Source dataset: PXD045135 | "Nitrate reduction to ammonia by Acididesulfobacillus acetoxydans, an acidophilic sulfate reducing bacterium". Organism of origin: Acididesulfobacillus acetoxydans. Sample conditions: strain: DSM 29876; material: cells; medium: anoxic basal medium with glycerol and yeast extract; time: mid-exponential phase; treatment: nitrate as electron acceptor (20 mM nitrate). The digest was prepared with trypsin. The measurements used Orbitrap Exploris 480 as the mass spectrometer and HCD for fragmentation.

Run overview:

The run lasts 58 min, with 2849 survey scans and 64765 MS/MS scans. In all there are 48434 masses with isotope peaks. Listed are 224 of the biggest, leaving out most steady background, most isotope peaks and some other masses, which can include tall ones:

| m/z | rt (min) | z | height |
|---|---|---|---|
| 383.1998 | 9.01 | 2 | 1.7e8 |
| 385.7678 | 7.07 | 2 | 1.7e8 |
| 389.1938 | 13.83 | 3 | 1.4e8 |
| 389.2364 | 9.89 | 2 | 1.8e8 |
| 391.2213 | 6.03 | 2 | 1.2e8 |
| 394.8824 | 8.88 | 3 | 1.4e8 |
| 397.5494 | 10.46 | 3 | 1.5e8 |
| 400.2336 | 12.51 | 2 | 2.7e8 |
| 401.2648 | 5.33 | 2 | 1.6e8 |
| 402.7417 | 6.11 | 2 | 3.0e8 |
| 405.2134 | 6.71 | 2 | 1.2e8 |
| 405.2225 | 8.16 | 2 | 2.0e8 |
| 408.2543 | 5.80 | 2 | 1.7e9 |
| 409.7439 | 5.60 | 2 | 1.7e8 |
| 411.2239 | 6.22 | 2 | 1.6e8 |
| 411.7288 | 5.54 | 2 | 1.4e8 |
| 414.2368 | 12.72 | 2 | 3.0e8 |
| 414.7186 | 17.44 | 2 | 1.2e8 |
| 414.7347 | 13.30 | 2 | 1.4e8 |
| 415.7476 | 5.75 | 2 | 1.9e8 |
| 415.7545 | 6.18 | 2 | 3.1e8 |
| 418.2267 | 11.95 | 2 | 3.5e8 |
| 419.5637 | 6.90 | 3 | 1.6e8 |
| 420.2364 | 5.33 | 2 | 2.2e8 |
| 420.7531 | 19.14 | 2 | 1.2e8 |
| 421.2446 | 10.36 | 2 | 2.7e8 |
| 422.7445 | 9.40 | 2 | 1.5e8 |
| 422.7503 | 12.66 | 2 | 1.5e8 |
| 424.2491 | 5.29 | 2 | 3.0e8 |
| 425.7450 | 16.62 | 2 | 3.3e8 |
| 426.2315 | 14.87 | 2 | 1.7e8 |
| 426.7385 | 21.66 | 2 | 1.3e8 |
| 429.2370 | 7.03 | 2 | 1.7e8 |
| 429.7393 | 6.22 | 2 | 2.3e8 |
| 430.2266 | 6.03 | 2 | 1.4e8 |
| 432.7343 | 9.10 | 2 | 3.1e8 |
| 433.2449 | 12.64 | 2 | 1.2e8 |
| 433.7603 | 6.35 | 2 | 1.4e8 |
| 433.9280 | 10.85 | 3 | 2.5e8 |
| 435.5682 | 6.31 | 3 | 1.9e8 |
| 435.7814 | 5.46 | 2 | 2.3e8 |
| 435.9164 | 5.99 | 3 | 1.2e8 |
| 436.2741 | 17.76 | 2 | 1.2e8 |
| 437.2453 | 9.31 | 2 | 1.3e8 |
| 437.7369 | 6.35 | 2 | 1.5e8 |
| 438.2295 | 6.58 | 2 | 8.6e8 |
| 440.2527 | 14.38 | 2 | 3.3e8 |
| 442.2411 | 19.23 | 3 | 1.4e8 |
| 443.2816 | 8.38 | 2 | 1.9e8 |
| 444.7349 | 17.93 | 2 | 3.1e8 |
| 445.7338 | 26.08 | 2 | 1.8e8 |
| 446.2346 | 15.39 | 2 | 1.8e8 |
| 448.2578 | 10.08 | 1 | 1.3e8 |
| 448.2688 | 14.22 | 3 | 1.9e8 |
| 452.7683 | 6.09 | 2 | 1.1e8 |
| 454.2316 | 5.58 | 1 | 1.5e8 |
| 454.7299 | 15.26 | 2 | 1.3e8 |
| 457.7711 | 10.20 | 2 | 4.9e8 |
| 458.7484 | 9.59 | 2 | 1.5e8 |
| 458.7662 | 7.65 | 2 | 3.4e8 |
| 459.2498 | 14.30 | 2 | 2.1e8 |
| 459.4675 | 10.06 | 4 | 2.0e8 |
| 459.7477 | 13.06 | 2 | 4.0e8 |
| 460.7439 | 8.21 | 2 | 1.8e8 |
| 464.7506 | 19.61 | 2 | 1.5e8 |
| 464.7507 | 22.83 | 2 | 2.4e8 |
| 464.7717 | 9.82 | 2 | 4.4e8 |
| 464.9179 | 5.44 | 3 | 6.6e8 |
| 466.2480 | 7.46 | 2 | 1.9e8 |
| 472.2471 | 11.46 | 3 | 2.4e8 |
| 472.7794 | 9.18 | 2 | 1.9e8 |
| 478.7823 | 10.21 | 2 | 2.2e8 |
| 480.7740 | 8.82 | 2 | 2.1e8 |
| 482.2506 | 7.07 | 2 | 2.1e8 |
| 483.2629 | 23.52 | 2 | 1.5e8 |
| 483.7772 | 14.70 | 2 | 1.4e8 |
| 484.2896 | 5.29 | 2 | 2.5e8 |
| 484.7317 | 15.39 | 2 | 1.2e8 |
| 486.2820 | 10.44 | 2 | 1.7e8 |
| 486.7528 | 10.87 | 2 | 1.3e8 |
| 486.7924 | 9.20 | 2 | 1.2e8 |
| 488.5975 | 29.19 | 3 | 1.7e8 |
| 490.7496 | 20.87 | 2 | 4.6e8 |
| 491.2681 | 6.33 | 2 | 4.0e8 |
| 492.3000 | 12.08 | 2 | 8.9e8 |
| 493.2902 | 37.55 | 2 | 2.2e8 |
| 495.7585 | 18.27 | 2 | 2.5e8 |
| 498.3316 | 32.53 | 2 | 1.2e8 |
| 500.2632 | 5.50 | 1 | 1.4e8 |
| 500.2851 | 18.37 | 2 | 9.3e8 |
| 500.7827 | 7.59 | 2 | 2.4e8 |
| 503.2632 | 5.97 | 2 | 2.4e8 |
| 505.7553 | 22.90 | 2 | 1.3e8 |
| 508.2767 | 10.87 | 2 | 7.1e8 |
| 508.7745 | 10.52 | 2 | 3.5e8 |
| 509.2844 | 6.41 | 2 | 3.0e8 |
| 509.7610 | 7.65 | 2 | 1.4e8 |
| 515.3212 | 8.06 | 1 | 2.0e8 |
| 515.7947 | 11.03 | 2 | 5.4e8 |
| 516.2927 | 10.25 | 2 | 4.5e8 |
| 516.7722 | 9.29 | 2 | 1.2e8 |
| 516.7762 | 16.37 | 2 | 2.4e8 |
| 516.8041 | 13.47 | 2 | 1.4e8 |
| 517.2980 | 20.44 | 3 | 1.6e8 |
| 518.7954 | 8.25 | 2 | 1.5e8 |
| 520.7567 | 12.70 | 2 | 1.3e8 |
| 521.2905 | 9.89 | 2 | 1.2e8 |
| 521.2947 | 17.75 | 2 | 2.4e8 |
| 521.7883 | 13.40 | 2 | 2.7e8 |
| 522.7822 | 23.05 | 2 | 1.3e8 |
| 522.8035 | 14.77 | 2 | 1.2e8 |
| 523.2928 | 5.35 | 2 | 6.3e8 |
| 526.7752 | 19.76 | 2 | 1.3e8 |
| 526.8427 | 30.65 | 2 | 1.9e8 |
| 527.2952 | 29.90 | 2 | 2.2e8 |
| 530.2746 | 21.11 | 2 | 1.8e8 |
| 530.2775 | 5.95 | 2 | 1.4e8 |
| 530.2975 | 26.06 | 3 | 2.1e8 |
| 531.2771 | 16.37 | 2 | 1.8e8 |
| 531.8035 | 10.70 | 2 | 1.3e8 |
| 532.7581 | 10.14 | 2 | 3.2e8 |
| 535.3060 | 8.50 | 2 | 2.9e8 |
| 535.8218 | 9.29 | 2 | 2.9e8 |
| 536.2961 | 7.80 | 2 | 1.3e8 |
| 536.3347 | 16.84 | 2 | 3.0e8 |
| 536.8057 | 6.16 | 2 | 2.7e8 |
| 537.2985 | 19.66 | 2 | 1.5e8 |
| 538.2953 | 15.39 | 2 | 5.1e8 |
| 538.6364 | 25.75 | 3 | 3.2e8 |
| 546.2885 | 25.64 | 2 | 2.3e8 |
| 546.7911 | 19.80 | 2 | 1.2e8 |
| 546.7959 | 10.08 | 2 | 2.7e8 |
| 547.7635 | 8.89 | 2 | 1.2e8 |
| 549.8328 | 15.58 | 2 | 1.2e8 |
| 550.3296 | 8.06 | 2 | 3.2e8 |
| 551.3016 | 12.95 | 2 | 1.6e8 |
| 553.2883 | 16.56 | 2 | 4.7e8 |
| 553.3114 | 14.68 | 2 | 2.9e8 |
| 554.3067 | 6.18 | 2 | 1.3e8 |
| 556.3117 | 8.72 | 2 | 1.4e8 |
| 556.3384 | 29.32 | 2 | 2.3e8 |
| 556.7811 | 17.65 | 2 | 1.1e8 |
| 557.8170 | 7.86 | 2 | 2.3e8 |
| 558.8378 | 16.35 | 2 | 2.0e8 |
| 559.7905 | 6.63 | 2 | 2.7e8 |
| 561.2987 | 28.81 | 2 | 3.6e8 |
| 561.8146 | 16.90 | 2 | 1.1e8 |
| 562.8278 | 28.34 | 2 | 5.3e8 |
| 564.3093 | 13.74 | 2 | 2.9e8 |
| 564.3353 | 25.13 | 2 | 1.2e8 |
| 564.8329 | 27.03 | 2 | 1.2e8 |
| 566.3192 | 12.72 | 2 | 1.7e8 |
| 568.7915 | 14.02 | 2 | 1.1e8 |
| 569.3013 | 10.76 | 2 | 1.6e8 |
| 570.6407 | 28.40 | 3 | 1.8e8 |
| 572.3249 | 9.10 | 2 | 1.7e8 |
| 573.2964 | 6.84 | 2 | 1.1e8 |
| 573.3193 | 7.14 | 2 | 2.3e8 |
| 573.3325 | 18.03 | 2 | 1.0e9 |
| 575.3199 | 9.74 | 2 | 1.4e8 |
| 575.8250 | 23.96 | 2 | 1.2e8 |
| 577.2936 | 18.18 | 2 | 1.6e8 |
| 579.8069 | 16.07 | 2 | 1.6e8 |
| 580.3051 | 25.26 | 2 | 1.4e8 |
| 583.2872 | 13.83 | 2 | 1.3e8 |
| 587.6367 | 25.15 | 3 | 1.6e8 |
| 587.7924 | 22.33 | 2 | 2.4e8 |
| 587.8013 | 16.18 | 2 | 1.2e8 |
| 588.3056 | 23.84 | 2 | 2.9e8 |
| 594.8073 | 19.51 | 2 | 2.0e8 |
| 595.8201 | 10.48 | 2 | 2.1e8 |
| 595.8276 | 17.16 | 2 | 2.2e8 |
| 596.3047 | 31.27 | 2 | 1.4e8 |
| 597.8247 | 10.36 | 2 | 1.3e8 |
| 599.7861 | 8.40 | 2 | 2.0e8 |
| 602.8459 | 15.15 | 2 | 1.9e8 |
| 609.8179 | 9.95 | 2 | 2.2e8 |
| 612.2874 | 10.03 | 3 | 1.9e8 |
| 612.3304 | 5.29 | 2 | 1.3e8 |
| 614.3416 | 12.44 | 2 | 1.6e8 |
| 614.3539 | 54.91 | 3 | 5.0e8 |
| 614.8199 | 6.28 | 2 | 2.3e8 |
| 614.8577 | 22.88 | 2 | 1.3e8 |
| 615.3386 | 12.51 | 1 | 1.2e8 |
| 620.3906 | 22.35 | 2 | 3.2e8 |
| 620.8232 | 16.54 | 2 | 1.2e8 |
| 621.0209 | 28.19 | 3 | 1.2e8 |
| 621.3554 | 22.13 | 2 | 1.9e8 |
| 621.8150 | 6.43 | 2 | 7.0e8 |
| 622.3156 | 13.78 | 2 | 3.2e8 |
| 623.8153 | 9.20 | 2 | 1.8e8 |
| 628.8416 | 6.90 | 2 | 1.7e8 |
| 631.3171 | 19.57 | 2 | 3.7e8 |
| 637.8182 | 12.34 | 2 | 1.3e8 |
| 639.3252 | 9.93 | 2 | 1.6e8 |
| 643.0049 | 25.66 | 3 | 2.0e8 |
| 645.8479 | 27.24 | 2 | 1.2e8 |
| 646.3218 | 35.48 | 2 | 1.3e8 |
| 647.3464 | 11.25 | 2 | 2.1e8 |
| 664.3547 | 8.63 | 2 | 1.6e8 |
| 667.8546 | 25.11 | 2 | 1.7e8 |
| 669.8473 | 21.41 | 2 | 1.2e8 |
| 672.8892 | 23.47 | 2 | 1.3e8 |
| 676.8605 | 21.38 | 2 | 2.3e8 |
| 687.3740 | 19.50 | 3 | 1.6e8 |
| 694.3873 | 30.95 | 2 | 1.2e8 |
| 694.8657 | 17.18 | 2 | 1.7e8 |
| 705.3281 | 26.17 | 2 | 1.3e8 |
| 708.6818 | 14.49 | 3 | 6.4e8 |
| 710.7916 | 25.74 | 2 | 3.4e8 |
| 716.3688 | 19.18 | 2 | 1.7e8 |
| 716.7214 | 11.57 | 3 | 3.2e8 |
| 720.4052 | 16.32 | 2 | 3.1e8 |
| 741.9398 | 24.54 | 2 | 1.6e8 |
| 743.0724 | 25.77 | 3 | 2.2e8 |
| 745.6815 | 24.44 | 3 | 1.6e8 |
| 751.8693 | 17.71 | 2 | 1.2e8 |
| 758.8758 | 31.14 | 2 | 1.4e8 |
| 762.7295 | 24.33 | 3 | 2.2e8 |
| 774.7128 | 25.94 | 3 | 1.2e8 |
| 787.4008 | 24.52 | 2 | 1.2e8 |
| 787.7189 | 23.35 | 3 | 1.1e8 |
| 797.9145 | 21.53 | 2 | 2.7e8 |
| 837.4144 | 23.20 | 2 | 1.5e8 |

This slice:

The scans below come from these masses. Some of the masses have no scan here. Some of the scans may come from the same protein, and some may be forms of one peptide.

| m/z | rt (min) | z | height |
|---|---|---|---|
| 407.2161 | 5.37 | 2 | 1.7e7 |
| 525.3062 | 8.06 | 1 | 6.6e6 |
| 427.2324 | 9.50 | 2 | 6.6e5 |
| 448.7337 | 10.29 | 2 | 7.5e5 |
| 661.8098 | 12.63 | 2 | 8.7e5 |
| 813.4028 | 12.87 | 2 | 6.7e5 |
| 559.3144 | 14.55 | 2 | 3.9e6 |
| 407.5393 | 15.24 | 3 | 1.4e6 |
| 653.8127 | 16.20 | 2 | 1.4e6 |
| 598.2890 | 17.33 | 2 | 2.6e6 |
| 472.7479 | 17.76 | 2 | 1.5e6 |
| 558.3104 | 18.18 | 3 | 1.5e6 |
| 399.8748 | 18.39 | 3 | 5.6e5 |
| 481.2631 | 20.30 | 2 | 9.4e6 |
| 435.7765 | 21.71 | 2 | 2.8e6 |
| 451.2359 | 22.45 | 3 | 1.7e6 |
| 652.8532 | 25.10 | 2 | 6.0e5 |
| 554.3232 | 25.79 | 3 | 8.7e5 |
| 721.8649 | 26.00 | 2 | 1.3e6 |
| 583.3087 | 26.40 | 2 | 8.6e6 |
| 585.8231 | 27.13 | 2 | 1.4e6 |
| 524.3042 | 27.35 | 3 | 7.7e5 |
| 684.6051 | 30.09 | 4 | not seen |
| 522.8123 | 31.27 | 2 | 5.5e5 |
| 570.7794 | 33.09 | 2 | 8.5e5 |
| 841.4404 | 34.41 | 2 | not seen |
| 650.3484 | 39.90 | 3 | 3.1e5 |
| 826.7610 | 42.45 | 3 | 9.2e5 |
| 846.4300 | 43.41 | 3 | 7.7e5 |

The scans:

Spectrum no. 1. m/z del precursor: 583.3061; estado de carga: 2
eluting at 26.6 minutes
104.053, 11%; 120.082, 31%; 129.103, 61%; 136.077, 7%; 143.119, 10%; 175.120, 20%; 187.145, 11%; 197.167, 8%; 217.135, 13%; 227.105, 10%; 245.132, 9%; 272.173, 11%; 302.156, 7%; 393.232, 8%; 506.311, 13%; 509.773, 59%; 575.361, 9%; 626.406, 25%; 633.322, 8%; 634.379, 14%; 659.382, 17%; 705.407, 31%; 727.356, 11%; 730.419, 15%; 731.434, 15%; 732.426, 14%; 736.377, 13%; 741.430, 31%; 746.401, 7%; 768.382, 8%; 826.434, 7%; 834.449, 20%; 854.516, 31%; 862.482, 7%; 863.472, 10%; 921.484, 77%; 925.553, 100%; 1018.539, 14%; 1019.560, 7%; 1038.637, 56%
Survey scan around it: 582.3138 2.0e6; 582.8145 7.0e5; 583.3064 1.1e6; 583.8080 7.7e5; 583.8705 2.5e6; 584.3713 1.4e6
Peak identities:
175.120	y1
393.232	y3
506.311	y4
634.379	y5
705.407	y6
834.449	y7
921.484	y8
1018.539	y9
509.773	y9++
245.132	b2
217.135	a2
120.082	immonium F
Putative IDs:
  FPSEAQLAFR 0.99
Apparently also in the isolation window: KLALDLQIPR, charge 2, m/z 583.87; its peaks: y2 272.173, y5 626.406, y6 741.430, y7 854.516, y8 925.553, y9 1038.637

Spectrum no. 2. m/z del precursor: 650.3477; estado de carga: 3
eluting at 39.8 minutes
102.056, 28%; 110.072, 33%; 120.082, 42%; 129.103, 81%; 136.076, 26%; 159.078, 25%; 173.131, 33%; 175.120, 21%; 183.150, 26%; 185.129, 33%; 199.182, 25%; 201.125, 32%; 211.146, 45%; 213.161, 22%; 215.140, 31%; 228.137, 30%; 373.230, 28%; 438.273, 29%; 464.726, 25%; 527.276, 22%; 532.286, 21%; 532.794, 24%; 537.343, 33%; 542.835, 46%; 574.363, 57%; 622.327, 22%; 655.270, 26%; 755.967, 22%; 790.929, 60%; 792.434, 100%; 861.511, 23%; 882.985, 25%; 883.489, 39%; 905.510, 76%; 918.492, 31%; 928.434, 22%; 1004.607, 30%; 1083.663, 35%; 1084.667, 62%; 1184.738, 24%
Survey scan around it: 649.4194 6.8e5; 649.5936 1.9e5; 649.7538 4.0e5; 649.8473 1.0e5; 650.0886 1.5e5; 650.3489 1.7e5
Peak identities: no ion series assigned
Putative IDs: unassigned

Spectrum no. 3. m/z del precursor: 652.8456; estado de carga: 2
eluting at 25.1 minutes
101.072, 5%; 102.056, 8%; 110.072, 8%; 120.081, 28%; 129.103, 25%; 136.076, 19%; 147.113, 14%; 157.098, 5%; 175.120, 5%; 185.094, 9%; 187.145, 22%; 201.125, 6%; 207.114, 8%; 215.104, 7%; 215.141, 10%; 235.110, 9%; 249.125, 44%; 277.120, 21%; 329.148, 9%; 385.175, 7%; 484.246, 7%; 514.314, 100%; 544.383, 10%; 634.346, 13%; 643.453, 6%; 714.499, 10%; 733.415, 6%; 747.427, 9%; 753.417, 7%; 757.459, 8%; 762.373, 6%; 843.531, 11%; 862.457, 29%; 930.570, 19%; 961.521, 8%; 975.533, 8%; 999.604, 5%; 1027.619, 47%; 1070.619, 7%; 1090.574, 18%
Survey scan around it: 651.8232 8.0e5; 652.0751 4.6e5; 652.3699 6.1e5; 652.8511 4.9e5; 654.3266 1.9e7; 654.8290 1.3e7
Peak identities:
147.113	y1
634.346	y6
747.427	y7
862.457	y8
975.533	y9
215.104	b2
329.148	b3
129.103	y1-H2O
102.056	immonium E
Putative IDs:
  VDNLDLSGLETK as its M+1 isotope 0.90

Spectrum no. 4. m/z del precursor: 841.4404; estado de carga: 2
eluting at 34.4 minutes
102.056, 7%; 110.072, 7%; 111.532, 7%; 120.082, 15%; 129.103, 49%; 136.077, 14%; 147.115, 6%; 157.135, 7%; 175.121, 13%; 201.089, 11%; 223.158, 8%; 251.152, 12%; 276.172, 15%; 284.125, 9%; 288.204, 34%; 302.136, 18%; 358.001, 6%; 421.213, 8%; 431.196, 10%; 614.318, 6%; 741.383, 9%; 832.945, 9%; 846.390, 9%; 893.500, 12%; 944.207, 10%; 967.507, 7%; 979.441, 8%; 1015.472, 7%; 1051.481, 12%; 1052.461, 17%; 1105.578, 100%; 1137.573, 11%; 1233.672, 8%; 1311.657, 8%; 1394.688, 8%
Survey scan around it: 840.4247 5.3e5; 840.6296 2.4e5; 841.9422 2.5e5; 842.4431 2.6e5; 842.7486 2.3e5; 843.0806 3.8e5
Peak identities:
175.121	y1
288.204	y2
893.500	y7
1105.578	y9
1233.672	y10
201.089	b2
302.136	b3
1394.688	b12
284.125	b3-H2O
431.196	b4-H2O
276.172	int FK
102.056	immonium E
120.082	immonium F
Putative IDs:
  AETFKPDLVFMDIR 0.99

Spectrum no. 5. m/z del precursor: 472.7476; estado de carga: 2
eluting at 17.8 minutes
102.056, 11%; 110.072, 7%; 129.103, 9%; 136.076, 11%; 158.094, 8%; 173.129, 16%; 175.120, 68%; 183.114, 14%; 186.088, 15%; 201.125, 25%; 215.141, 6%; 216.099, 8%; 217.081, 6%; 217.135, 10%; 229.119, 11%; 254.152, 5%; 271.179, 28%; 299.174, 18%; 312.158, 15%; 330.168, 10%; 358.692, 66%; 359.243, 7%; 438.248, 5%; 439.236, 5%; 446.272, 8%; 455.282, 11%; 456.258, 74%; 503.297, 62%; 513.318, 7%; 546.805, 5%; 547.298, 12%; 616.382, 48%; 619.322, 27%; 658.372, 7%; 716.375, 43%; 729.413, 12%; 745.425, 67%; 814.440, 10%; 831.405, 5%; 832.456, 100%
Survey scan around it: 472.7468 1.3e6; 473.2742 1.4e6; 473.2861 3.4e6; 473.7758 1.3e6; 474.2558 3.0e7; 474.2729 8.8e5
Peak identities:
619.322	y6
716.375	y7
358.692	y7++
831.405	y8
229.119	b2
129.103	y1-H2O
201.125	a2
Putative IDs:
  IDPFGNGPK 0.60

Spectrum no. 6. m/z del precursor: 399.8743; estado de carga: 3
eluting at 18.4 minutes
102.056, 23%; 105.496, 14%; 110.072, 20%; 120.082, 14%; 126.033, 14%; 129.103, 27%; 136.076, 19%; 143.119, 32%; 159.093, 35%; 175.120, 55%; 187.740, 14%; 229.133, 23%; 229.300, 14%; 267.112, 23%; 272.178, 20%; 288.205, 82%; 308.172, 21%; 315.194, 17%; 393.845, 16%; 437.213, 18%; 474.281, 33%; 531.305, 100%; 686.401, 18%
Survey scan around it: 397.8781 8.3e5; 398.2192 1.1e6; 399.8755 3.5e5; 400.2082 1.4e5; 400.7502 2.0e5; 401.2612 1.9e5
Peak identities:
175.120	y1
288.205	y2
474.281	y3
531.305	y4
308.172	b3
437.213	b4
229.133	y3-NH3++
143.119	a2
267.112	int HE
102.056	immonium E
110.072	immonium H
159.093	immonium W
Putative IDs:
  GIHETEGWLR 0.99

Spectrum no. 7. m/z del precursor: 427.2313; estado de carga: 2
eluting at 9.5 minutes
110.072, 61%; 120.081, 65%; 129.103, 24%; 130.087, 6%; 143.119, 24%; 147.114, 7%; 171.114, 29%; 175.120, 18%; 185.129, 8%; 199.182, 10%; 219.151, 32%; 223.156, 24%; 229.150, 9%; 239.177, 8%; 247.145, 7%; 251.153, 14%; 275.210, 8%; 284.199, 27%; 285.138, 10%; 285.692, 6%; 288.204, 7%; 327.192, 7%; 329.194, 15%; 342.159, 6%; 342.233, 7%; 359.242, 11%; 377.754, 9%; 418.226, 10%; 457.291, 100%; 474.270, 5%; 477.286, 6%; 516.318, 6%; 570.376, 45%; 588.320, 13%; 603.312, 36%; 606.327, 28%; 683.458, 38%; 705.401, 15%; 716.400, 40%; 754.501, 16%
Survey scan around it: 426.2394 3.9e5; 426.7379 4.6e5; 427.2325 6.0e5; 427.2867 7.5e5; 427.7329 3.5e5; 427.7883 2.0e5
Peak identities:
175.120	y1
288.204	y2
359.242	y3
474.270	y4
603.312	y5
716.400	y6
251.153	b2
223.156	a2
418.226	precursor-H2O++
110.072	immonium H
Putative IDs:
  HLEDALR 0.99

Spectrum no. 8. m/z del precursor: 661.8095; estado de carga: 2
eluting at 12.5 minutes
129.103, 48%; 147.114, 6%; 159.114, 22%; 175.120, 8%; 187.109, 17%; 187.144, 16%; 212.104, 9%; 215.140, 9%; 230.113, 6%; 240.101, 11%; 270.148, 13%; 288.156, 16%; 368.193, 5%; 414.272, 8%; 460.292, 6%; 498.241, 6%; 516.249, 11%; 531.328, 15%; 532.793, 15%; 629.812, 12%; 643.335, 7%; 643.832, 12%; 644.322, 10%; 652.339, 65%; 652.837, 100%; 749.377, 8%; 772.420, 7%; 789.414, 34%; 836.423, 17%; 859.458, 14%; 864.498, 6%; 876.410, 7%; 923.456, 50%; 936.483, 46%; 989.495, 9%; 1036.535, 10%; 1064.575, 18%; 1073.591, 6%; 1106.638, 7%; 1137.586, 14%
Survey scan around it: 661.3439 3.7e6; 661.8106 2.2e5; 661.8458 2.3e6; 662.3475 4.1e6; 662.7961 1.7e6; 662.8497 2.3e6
Peak identities:
175.120	y1
876.410	y7
989.495	y8
Putative IDs:
  M[Oxidation]WLEEKEGER 0.90
Apparently also in the isolation window: SVTLSSTM[Oxidation]SPAVK, charge 2, m/z 662.35; its peaks: y1 147.114, b2 187.109, b3 288.156, y4 414.272, y8 836.423, y9 923.456, y10 1036.535, y11 1137.586

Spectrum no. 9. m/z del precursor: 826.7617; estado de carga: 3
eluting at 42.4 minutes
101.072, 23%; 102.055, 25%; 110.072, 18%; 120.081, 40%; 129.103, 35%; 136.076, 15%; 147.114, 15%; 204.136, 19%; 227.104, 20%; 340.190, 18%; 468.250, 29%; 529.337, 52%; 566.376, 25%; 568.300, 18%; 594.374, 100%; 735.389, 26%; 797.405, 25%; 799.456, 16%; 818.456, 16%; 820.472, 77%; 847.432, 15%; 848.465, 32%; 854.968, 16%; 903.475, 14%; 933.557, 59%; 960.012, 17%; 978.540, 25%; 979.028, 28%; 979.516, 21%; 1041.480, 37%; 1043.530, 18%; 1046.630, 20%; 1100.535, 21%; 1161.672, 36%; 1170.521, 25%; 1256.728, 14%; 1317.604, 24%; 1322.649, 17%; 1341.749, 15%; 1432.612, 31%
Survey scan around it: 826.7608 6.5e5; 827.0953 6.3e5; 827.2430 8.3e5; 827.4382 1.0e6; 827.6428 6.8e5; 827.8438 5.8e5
Peak identities:
147.114	y1
204.136	y2
468.250	y4
797.405	y7
1041.480	y9
1170.521	y10
1317.604	y11
1432.612	y12
594.374	b6
820.472	b8
933.557	b9
1046.630	b10
1161.672	b11
129.103	y1-H2O
566.376	a6
227.104	int PE
340.190	int IPE
568.300	int PELID
102.055	immonium E
120.081	immonium F
136.076	immonium Y
Putative IDs:
  RGPIGIPELIDFEDESLETYGK 0.99

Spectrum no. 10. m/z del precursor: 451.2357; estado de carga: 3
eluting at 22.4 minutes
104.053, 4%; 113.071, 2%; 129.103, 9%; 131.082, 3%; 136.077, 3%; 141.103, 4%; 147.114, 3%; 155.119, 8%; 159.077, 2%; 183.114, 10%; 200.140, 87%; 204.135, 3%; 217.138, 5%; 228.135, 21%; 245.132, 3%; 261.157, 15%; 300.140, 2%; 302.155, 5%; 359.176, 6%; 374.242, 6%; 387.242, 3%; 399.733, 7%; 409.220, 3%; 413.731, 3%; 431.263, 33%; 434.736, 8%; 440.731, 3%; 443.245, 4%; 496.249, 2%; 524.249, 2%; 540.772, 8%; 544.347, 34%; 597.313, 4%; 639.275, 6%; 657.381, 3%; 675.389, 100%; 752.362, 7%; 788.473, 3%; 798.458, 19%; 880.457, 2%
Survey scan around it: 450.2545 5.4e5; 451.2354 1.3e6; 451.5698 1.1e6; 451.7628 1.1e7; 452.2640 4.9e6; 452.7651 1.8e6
Peak identities:
409.220	y3
524.249	y4
639.275	y5
752.362	y6
880.457	y7
440.731	y7++
540.772	y9++
597.313	y10++
159.077	b2
496.249	y8-H2O++
131.082	a2
Putative IDs:
  GTLAEKIDDFSR 0.90
Apparently also in the isolation window: NIMIGLGGK, charge 2, m/z 451.76; its peaks: y1 147.114, y2 204.135, b2 228.135, y3 261.157, b3 359.176, y4 374.242, y5 431.263, y6 544.347, y7 675.389, y8 788.473

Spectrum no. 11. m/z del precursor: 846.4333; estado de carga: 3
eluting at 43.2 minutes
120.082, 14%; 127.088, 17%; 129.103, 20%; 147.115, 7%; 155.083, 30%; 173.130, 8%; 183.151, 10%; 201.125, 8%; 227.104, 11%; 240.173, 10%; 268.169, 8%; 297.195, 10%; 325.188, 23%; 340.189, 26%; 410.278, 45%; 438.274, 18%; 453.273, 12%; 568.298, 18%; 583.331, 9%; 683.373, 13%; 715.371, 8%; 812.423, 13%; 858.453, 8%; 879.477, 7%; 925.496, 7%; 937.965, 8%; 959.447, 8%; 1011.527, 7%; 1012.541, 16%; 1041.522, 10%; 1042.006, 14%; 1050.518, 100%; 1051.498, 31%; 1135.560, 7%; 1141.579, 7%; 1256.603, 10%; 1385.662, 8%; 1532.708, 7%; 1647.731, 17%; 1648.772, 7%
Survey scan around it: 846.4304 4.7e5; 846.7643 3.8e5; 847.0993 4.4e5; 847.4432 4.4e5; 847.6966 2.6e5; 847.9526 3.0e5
Peak identities:
147.115	y1
683.373	y6
812.423	y7
925.496	y8
1012.541	y9
1141.579	y10
1256.603	y11
1385.662	y12
1532.708	y13
1647.731	y14
1050.518	y18++
1135.560	y20++
155.083	b2
268.169	b3
325.188	b4
438.274	b5
129.103	y1-H2O
201.125	y4-H2O++
1041.522	y18-H2O++
1042.006	y18-NH3++
127.088	a2
240.173	a3
297.195	a4
410.278	a5
227.104	int PE
340.189	int IPE
453.273	int IPEL
568.298	int PELID
715.371	int PELIDF
120.082	immonium F
Putative IDs:
  GPIGIPELIDFEDESLETYGKSK 0.99

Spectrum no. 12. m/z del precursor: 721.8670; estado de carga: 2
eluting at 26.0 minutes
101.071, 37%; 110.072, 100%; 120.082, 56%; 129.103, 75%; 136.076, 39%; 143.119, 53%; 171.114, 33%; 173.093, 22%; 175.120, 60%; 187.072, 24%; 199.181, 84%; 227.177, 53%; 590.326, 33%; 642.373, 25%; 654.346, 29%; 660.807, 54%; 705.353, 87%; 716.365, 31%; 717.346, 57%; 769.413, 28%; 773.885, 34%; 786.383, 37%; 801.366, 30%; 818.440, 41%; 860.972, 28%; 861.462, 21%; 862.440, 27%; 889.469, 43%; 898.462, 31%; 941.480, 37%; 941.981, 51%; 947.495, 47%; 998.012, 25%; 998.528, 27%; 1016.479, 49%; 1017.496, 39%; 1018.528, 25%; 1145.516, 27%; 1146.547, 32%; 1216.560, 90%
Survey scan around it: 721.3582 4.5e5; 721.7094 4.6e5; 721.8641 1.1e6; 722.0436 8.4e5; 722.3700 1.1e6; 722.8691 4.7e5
Peak identities:
175.120	y1
786.383	y6
1016.479	y8
1145.516	y9
1216.560	y10
227.177	b2
199.181	a2
120.082	immonium F
136.076	immonium Y
Putative IDs:
  LIAETEAETFYR 0.90

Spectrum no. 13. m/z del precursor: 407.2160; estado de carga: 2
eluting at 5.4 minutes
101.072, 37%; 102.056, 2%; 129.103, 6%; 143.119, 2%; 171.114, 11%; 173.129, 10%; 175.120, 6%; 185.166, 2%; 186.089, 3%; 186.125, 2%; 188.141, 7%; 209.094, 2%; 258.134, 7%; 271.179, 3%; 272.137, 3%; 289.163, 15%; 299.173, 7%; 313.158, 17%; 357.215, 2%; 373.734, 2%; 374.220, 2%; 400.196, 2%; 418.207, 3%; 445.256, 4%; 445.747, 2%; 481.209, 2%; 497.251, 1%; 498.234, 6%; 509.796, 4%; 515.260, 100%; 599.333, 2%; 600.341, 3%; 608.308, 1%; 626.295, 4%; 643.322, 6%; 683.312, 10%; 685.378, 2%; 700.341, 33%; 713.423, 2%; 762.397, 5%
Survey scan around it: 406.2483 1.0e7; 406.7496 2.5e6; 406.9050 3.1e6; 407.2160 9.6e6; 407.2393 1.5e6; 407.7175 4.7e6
Peak identities:
175.120	y1
289.163	y2
418.207	y3
515.260	y4
258.134	y4++
643.322	y5
700.341	y6
171.114	b2
299.173	b3
272.137	y2-NH3
400.196	y3-H2O
497.251	y4-H2O
498.234	y4-NH3
626.295	y5-NH3
313.158	y5-H2O++
683.312	y6-NH3
143.119	a2
271.179	a3
186.089	int GQ
101.072	immonium Q
102.056	immonium E
Putative IDs:
  LGQPENR 0.99

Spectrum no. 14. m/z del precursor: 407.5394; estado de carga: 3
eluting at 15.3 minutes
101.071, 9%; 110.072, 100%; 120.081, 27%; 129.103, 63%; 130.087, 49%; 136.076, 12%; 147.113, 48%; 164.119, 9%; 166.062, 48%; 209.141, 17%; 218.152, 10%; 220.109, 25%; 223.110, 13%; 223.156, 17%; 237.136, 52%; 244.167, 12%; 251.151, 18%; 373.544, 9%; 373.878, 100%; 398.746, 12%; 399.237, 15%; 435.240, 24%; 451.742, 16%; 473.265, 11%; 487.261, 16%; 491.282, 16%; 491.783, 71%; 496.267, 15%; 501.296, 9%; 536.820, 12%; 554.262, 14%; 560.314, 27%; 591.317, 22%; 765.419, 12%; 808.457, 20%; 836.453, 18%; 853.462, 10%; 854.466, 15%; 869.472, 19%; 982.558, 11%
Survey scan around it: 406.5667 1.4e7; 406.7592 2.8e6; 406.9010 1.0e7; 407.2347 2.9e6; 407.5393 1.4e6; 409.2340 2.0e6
Peak identities:
147.113	y1
218.152	y2
591.317	y5
554.262	y9++
129.103	y1-H2O
130.087	y1-NH3
110.072	immonium H
120.081	immonium F
136.076	immonium Y
Putative IDs:
  LSYEHPEFAK 0.90

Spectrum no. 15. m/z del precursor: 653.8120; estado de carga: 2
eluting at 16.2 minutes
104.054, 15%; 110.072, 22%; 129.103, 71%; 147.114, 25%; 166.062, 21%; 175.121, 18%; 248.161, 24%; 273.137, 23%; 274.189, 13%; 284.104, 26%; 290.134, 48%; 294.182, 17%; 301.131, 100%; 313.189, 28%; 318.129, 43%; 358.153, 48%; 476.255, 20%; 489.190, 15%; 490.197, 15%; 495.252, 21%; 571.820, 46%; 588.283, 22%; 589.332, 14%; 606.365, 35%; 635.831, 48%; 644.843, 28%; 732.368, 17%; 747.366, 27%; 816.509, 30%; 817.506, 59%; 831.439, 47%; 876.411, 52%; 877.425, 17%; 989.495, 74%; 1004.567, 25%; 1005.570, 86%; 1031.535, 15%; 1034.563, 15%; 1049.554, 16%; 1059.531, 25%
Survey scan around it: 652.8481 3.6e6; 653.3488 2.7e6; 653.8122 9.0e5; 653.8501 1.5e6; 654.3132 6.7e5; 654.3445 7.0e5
Against scan 8, this peptide measures about 15.99 Da lighter. Recurring here: that scan's y1, y7 and y8.
Peak identities:
175.121	y1
747.366	y6
876.411	y7
989.495	y8
495.252	y8++
318.129	b2
290.134	a2
104.054	immonium M
Putative IDs:
  MWLEEKEGER 0.99

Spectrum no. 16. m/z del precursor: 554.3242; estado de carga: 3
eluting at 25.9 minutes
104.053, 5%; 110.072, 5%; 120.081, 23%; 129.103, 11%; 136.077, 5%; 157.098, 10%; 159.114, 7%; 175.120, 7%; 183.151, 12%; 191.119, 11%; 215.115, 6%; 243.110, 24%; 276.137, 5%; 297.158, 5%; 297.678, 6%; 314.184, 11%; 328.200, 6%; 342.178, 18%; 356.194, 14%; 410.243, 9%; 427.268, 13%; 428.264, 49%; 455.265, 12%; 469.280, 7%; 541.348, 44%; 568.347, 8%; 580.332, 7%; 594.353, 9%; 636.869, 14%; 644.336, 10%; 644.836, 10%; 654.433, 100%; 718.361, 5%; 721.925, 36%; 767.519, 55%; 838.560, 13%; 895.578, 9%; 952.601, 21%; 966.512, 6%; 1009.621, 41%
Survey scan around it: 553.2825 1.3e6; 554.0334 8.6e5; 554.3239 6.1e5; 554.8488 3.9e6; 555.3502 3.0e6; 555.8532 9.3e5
Peak identities:
175.120	y1
580.332	y9++
636.869	y10++
721.925	y12++
276.137	b3
191.119	a2
120.081	immonium F
Putative IDs:
  AFGLLEEKLETVRR 0.90
Apparently also in the isolation window: VGGGAILLPGVR, charge 2, m/z 554.85; its peaks: b2 157.098, b5 342.178, y4 428.264, b6 455.265, y5 541.348, b7 568.347, y6 654.433, y7 767.519, y8 838.560, y9 895.578, y10 952.601, y11 1009.621

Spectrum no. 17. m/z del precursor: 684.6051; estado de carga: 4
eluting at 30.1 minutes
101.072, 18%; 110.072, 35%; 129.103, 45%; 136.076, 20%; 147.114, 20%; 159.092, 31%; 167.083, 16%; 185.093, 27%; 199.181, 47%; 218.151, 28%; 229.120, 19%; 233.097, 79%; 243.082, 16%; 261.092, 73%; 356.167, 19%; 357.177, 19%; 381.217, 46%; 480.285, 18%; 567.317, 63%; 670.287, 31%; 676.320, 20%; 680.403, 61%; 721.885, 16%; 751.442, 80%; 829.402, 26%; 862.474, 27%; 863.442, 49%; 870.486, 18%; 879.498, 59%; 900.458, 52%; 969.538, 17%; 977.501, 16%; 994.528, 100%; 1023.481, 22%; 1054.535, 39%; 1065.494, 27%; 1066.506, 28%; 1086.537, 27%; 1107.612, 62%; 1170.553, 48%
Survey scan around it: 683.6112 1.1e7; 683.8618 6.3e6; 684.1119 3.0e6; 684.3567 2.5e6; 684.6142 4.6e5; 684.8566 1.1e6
Peak identities: no ion series assigned
Putative IDs: unidentified

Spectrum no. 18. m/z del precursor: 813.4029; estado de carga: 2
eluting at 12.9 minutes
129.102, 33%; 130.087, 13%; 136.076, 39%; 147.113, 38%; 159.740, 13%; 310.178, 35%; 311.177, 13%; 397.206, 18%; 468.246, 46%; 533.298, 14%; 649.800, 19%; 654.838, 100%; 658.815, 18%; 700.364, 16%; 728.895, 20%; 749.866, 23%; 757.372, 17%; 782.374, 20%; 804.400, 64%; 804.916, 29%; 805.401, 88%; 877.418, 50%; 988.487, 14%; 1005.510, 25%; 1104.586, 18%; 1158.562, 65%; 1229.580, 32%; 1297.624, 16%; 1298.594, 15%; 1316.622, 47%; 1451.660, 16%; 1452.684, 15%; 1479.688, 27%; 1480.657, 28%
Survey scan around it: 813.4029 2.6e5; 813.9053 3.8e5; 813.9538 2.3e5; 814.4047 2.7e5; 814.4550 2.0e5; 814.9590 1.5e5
Peak identities:
147.113	y1
310.178	y2
397.206	y3
468.246	y4
782.374	y7
1297.624	y11
1158.562	b10
1229.580	b11
1316.622	b12
658.815	b12++
1479.688	b13
129.102	y1-H2O
130.087	y1-NH3
311.177	b3-H2O
1298.594	b12-H2O
649.800	b12-H2O++
804.400	precursor-H2O++
136.076	immonium Y
Putative IDs:
  LSQFDRPAQDASYK 0.90

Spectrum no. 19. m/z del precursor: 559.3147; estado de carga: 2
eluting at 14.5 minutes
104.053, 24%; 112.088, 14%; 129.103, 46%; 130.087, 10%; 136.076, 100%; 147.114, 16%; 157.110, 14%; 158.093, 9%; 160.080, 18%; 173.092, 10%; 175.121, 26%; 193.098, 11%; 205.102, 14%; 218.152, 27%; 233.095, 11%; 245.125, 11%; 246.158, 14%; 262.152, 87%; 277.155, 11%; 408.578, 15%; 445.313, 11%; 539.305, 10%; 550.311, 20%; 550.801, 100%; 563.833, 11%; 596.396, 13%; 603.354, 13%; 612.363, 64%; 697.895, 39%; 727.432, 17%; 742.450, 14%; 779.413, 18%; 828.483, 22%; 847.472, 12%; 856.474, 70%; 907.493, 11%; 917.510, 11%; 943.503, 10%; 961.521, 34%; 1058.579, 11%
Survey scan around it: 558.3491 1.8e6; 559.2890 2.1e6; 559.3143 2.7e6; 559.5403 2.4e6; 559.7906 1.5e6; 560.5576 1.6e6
Peak identities:
175.121	y1
262.152	y2
847.472	y7
961.521	y8
596.396	b5
727.432	b6
856.474	b7
943.503	b8
157.110	y1-H2O
158.093	y1-NH3
245.125	y2-NH3
828.483	a7
550.311	precursor-H2O++
550.801	precursor-NH3++
104.053	immonium M
112.088	immonium R-NH3
Putative IDs:
  RNLVLMESR 0.99

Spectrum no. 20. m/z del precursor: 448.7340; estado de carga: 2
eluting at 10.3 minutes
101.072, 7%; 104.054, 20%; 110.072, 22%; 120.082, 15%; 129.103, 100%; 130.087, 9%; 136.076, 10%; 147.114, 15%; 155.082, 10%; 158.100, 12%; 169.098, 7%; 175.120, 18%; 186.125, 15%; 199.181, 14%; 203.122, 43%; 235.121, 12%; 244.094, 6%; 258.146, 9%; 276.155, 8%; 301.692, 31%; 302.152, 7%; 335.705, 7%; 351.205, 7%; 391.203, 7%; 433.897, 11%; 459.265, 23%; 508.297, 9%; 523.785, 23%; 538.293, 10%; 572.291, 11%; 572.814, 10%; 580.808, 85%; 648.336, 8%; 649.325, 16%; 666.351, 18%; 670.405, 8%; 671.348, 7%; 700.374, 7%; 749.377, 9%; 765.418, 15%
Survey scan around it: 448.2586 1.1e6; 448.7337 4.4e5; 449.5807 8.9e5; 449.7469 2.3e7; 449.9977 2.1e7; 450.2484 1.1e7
Peak identities:
147.114	y1
276.155	y2
538.293	y4
666.351	y5
765.418	y6
129.103	y1-H2O
130.087	y1-NH3
258.146	y2-H2O
648.336	y5-H2O
649.325	y5-NH3
203.122	a2
391.203	int VQY
101.072	immonium Q
104.054	immonium M
136.076	immonium Y
Putative IDs:
  MVQYVEK 0.99

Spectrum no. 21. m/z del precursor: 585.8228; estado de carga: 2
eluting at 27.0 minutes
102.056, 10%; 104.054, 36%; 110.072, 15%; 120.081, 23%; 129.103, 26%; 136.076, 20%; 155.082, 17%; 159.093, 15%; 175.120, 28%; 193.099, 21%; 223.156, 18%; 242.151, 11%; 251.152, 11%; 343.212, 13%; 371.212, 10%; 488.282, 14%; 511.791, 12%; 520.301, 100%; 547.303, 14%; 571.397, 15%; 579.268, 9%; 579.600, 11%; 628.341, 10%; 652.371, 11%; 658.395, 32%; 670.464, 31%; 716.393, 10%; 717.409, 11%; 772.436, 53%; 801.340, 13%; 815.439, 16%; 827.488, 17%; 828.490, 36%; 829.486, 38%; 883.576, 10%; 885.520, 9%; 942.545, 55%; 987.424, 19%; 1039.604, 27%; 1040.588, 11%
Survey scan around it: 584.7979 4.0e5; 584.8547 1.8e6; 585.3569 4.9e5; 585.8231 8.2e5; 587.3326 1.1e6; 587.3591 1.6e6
Peak identities:
175.120	y1
488.282	y4
658.395	y6
772.436	y7
885.520	y8
942.545	y9
1039.604	y10
520.301	y10++
511.791	y10-NH3++
155.082	int PG
102.056	immonium E
104.054	immonium M
Putative IDs:
  MPGLNGIEAIR 0.99

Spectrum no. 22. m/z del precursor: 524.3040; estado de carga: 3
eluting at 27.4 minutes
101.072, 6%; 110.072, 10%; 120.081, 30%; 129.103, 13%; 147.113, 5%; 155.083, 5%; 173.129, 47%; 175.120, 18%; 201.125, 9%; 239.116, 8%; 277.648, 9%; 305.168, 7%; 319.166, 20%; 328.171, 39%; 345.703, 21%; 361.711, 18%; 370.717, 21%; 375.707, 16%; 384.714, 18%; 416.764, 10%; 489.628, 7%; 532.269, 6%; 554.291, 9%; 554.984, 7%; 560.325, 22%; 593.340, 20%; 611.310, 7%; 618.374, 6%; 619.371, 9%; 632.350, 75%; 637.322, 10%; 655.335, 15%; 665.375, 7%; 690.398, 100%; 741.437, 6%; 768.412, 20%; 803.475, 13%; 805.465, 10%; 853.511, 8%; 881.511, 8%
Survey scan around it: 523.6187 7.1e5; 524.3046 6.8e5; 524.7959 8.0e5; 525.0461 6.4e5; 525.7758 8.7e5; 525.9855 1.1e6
Peak identities:
175.120	y1
593.340	y5
690.398	y6
345.703	y6++
803.475	y7
554.291	b4
277.648	b4++
655.335	b5
328.171	b5++
768.412	b6
384.714	b6++
881.511	b7
637.322	b5-H2O
319.166	b5-H2O++
375.707	b6-H2O++
853.511	a7
155.083	int PG
239.116	int HT
110.072	immonium H
120.081	immonium F
Putative IDs:
  RPYHTIIPGFLTR 0.99

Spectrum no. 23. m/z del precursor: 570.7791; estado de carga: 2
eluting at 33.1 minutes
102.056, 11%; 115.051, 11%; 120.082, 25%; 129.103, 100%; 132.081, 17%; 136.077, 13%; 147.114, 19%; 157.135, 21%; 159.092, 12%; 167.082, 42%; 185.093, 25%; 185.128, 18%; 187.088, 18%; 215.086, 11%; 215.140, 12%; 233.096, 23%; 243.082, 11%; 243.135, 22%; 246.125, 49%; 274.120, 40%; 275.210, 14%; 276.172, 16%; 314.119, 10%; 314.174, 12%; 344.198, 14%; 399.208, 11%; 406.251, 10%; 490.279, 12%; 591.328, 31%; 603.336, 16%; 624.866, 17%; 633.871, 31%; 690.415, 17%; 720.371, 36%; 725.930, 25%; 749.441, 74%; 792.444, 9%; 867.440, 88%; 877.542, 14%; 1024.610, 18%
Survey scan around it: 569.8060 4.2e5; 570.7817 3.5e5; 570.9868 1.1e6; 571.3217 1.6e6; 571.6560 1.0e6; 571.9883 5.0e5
Peak identities:
490.279	y4
591.328	y5
720.371	y6
867.440	y7
274.120	b2
246.125	a2
102.056	immonium E
120.082	immonium F
159.092	immonium W
Putative IDs:
  SWFETFAPR 0.99
Apparently also in the isolation window: EMALELFKPFVMKK, charge 3, m/z 570.99; its peaks: y1 147.114, y2 275.210, y3 406.251, y6 749.441, y7 877.542, y8 1024.610

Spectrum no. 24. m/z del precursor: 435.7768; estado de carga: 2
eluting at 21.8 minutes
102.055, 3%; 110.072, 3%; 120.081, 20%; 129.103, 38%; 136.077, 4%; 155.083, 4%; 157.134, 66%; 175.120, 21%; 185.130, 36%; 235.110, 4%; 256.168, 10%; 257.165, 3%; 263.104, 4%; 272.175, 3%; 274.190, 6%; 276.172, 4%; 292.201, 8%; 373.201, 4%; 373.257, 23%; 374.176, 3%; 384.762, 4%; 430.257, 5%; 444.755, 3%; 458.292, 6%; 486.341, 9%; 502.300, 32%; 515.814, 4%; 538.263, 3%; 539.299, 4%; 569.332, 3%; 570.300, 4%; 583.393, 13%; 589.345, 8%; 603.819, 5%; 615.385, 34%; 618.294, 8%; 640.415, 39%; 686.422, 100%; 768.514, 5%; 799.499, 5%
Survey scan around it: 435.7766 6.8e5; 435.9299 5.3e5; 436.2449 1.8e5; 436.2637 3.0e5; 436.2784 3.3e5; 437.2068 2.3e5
Peak identities:
175.120	y1
274.190	y2
373.257	y3
502.300	y4
615.385	y5
686.422	y6
185.130	b2
256.168	b3
257.165	y2-NH3
157.134	a2
102.055	immonium E
Putative IDs:
  ALALEVVR 0.99
Apparently also in the isolation window: KFDFKGPIVVR, charge 3, m/z 435.93; its peaks: b2 276.172, y4 486.341, y5 583.393, y6 640.415, y7 768.514

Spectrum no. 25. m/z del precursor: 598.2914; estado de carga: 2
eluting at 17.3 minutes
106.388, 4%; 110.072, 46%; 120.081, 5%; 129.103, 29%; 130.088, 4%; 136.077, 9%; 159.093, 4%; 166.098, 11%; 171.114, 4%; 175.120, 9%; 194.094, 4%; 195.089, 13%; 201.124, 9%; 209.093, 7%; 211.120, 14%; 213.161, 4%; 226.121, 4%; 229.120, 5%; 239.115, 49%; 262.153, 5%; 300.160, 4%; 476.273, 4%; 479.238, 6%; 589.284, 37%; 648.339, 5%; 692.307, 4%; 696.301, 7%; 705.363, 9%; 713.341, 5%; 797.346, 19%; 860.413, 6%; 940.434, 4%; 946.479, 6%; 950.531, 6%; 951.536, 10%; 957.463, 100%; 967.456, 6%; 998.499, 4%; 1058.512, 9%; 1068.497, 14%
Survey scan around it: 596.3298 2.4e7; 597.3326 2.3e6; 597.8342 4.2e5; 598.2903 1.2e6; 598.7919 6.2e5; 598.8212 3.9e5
Peak identities:
175.120	y1
713.341	y5
860.413	y6
957.463	y7
479.238	y7++
1058.512	y8
239.115	b2
940.434	y7-NH3
211.120	a2
589.284	precursor-H2O++
110.072	immonium H
120.081	immonium F
136.077	immonium Y
Putative IDs:
  HTPFFNNYR 0.85
Apparently also in the isolation window: EVAVTGFDDSR, charge 2, m/z 598.28; its peaks: b2 229.120, y2 262.153, b3 300.160, y6 696.301, y7 797.346, y9 967.456

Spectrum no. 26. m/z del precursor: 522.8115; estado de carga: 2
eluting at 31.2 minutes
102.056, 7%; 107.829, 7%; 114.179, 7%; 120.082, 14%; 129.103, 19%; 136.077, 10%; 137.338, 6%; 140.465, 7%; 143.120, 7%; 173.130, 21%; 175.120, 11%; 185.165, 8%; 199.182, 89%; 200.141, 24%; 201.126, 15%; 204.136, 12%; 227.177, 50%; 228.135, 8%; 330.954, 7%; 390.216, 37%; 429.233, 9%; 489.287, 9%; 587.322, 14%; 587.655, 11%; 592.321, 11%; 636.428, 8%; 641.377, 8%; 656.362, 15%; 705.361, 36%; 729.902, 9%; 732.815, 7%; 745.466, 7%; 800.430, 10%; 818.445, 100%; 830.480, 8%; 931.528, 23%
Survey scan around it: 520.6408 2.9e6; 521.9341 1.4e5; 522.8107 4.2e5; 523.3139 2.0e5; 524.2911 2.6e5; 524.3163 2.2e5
Peak identities:
204.136	y2
390.216	y3
489.287	y4
705.361	y6
818.445	y7
931.528	y8
227.177	b2
129.103	y1-H2O
800.430	y7-H2O
199.182	a2
173.130	int LS-CO
201.126	int LS
102.056	immonium E
Putative IDs:
  ILLSEVWGK 0.99

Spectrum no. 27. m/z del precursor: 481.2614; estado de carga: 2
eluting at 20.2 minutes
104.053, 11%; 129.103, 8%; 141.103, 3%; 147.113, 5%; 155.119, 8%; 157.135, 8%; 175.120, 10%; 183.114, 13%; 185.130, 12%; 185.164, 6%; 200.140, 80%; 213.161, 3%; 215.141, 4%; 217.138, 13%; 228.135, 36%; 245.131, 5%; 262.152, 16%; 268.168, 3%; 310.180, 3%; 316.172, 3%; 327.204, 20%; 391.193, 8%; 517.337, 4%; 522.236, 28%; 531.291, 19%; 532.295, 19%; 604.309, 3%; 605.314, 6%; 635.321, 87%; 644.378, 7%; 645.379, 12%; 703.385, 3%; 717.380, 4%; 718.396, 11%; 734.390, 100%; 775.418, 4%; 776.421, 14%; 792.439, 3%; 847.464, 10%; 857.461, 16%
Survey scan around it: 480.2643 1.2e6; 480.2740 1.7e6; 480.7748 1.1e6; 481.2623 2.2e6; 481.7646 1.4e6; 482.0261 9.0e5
Peak identities:
175.120	y1
262.152	y2
391.193	y3
522.236	y4
635.321	y5
734.390	y6
228.135	b2
327.204	b3
310.180	b3-NH3
200.140	a2
185.164	int LV-CO
213.161	int LV
217.138	int LM-CO
245.131	int LM
104.053	immonium M
Putative IDs:
  NLVLMESR 0.99
Apparently also in the isolation window: LAMIGVAER, charge 2, m/z 480.28; its peaks: b2 185.130, b3 316.172, y5 531.291, y6 644.378, y7 775.418

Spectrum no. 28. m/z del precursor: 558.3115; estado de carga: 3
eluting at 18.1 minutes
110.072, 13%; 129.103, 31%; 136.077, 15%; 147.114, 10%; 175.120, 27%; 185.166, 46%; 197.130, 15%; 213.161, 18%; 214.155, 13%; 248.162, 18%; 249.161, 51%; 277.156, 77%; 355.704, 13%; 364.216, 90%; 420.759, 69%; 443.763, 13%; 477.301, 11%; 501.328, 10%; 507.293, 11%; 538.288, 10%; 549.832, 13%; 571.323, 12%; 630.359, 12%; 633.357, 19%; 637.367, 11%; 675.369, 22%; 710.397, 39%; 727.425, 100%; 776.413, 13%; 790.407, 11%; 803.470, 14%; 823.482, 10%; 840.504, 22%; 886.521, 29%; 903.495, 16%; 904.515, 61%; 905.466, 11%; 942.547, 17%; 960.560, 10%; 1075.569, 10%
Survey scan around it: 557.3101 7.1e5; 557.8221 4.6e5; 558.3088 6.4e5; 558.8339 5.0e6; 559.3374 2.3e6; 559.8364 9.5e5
Peak identities:
147.114	y1
248.162	y2
675.369	y6
776.413	y7
905.466	y8
1075.569	y10
538.288	y10++
630.359	y12++
129.103	y1-H2O
637.367	b7-H2O
214.155	a2
Putative IDs:
  QIATALGLETPSKDTK 0.90

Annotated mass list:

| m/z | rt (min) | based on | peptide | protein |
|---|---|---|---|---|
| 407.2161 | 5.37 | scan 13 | LGQPENR | CoB--CoM heterodisulfide reductase iron-sulfur subunit D (A0A8S0WE39) |
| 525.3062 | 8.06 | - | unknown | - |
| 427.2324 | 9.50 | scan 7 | HLEDALR | NADH-dependent phenylglyoxylate dehydrogenase subunit epsilon (A0A8S0W288) |
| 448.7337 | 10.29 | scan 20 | MVQYVEK | Stage 0 sporulation protein A homolog (A0A8S0W6N8) |
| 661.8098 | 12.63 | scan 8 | M[Oxidation]WLEEKEGER | CoB--CoM heterodisulfide reductase iron-sulfur subunit D (A0A8S0WE39) |
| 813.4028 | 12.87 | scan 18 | LSQFDRPAQDASYK | VanW like protein (A0A8S0XX91) |
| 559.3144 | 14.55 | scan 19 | RNLVLMESR | CoB--CoM heterodisulfide reductase iron-sulfur subunit D (A0A8S0WE39) |
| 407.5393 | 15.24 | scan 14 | LSYEHPEFAK | Transcription regulator YcdC, C-terminal (A0A8S0Y0C1) |
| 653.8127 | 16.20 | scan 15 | MWLEEKEGER | CoB--CoM heterodisulfide reductase iron-sulfur subunit D (A0A8S0WE39) |
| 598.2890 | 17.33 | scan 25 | HTPFFNNYR | tuf |
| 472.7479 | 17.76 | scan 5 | IDPFGNGPK (uncertain) | Carbon monoxide dehydrogenase (A0A8S0W798), if the peptide is right |
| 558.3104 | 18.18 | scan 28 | QIATALGLETPSKDTK | Carbon monoxide dehydrogenase (A0A8S0W798) |
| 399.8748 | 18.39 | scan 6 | GIHETEGWLR | Aldehyde ferredoxin oxidoreductase (A0A8S0XB11) |
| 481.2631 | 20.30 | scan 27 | NLVLMESR | CoB--CoM heterodisulfide reductase iron-sulfur subunit D (A0A8S0WE39) |
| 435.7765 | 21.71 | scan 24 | ALALEVVR | Carbon monoxide dehydrogenase (A0A8S0W798) |
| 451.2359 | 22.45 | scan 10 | GTLAEKIDDFSR | Acylase ACY 1 (A0A8S0XVS0) |
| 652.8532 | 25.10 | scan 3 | VDNLDLSGLETK as its M+1 isotope | VanW like protein (A0A8S0XX91) |
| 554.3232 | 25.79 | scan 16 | AFGLLEEKLETVRR | Stage 0 sporulation protein A homolog (A0A8S0W6N8) |
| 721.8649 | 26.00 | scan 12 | LIAETEAETFYR | Acylase ACY 1 (A0A8S0XVS0) |
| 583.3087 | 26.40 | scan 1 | FPSEAQLAFR | CoB--CoM heterodisulfide reductase iron-sulfur subunit D (A0A8S0WE39) |
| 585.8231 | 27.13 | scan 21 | MPGLNGIEAIR | Stage 0 sporulation protein A homolog (A0A8S0W6N8) |
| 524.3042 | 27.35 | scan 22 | RPYHTIIPGFLTR | Acylase ACY 1 (A0A8S0XVS0) |
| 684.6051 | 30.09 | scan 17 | unknown | - |
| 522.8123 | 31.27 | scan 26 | ILLSEVWGK | Transcription regulator YcdC, C-terminal (A0A8S0Y0C1) |
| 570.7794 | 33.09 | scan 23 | SWFETFAPR | Acylase ACY 1 (A0A8S0XVS0) |
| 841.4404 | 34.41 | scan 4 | AETFKPDLVFMDIR | Stage 0 sporulation protein A homolog (A0A8S0W6N8) |
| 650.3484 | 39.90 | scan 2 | unknown | - |
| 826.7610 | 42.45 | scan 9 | RGPIGIPELIDFEDESLETYGK | CoB--CoM heterodisulfide reductase iron-sulfur subunit D (A0A8S0WE39) |
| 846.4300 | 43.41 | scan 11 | GPIGIPELIDFEDESLETYGKSK | CoB--CoM heterodisulfide reductase iron-sulfur subunit D (A0A8S0WE39) |

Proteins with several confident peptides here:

- Scans 1, 8, 9, 11, 13, 15, 19 and 27: 7 peptides of CoB--CoM heterodisulfide reductase iron-sulfur subunit D (DEACI_0461, A0A8S0WE39). These scans cover residues 40-46, 243-266, 397-415 and 624-633 of its 688 residues.
- Scans 3 and 18: 2 peptides of VanW like protein (DEACI_1500, A0A8S0XX91). These scans cover residues 52-63 and 137-150 of its 442 residues.
- Scans 4, 16, 20 and 21: 4 peptides of Stage 0 sporulation protein A homolog (DEACI_0415, A0A8S0W6N8). These scans cover residues 68-92, 143-156 and 457-463 of its 561 residues.
- Scans 10, 12, 22 and 23: 4 peptides of Acylase ACY 1 (DEACI_1130, A0A8S0XVS0). These scans cover residues 178-186, 207-230 and 413-425 of its 535 residues.
- Scans 14 and 26: 2 peptides of Transcription regulator YcdC, C-terminal (DEACI_0309, A0A8S0Y0C1). These scans cover residues 91-109 of its 192 residues.
- Scans 24 and 28: 2 peptides of Carbon monoxide dehydrogenase (DEACI_1092, A0A8S0W798). These scans cover residues 122-145 of its 635 residues. Scan 5 may belong here too.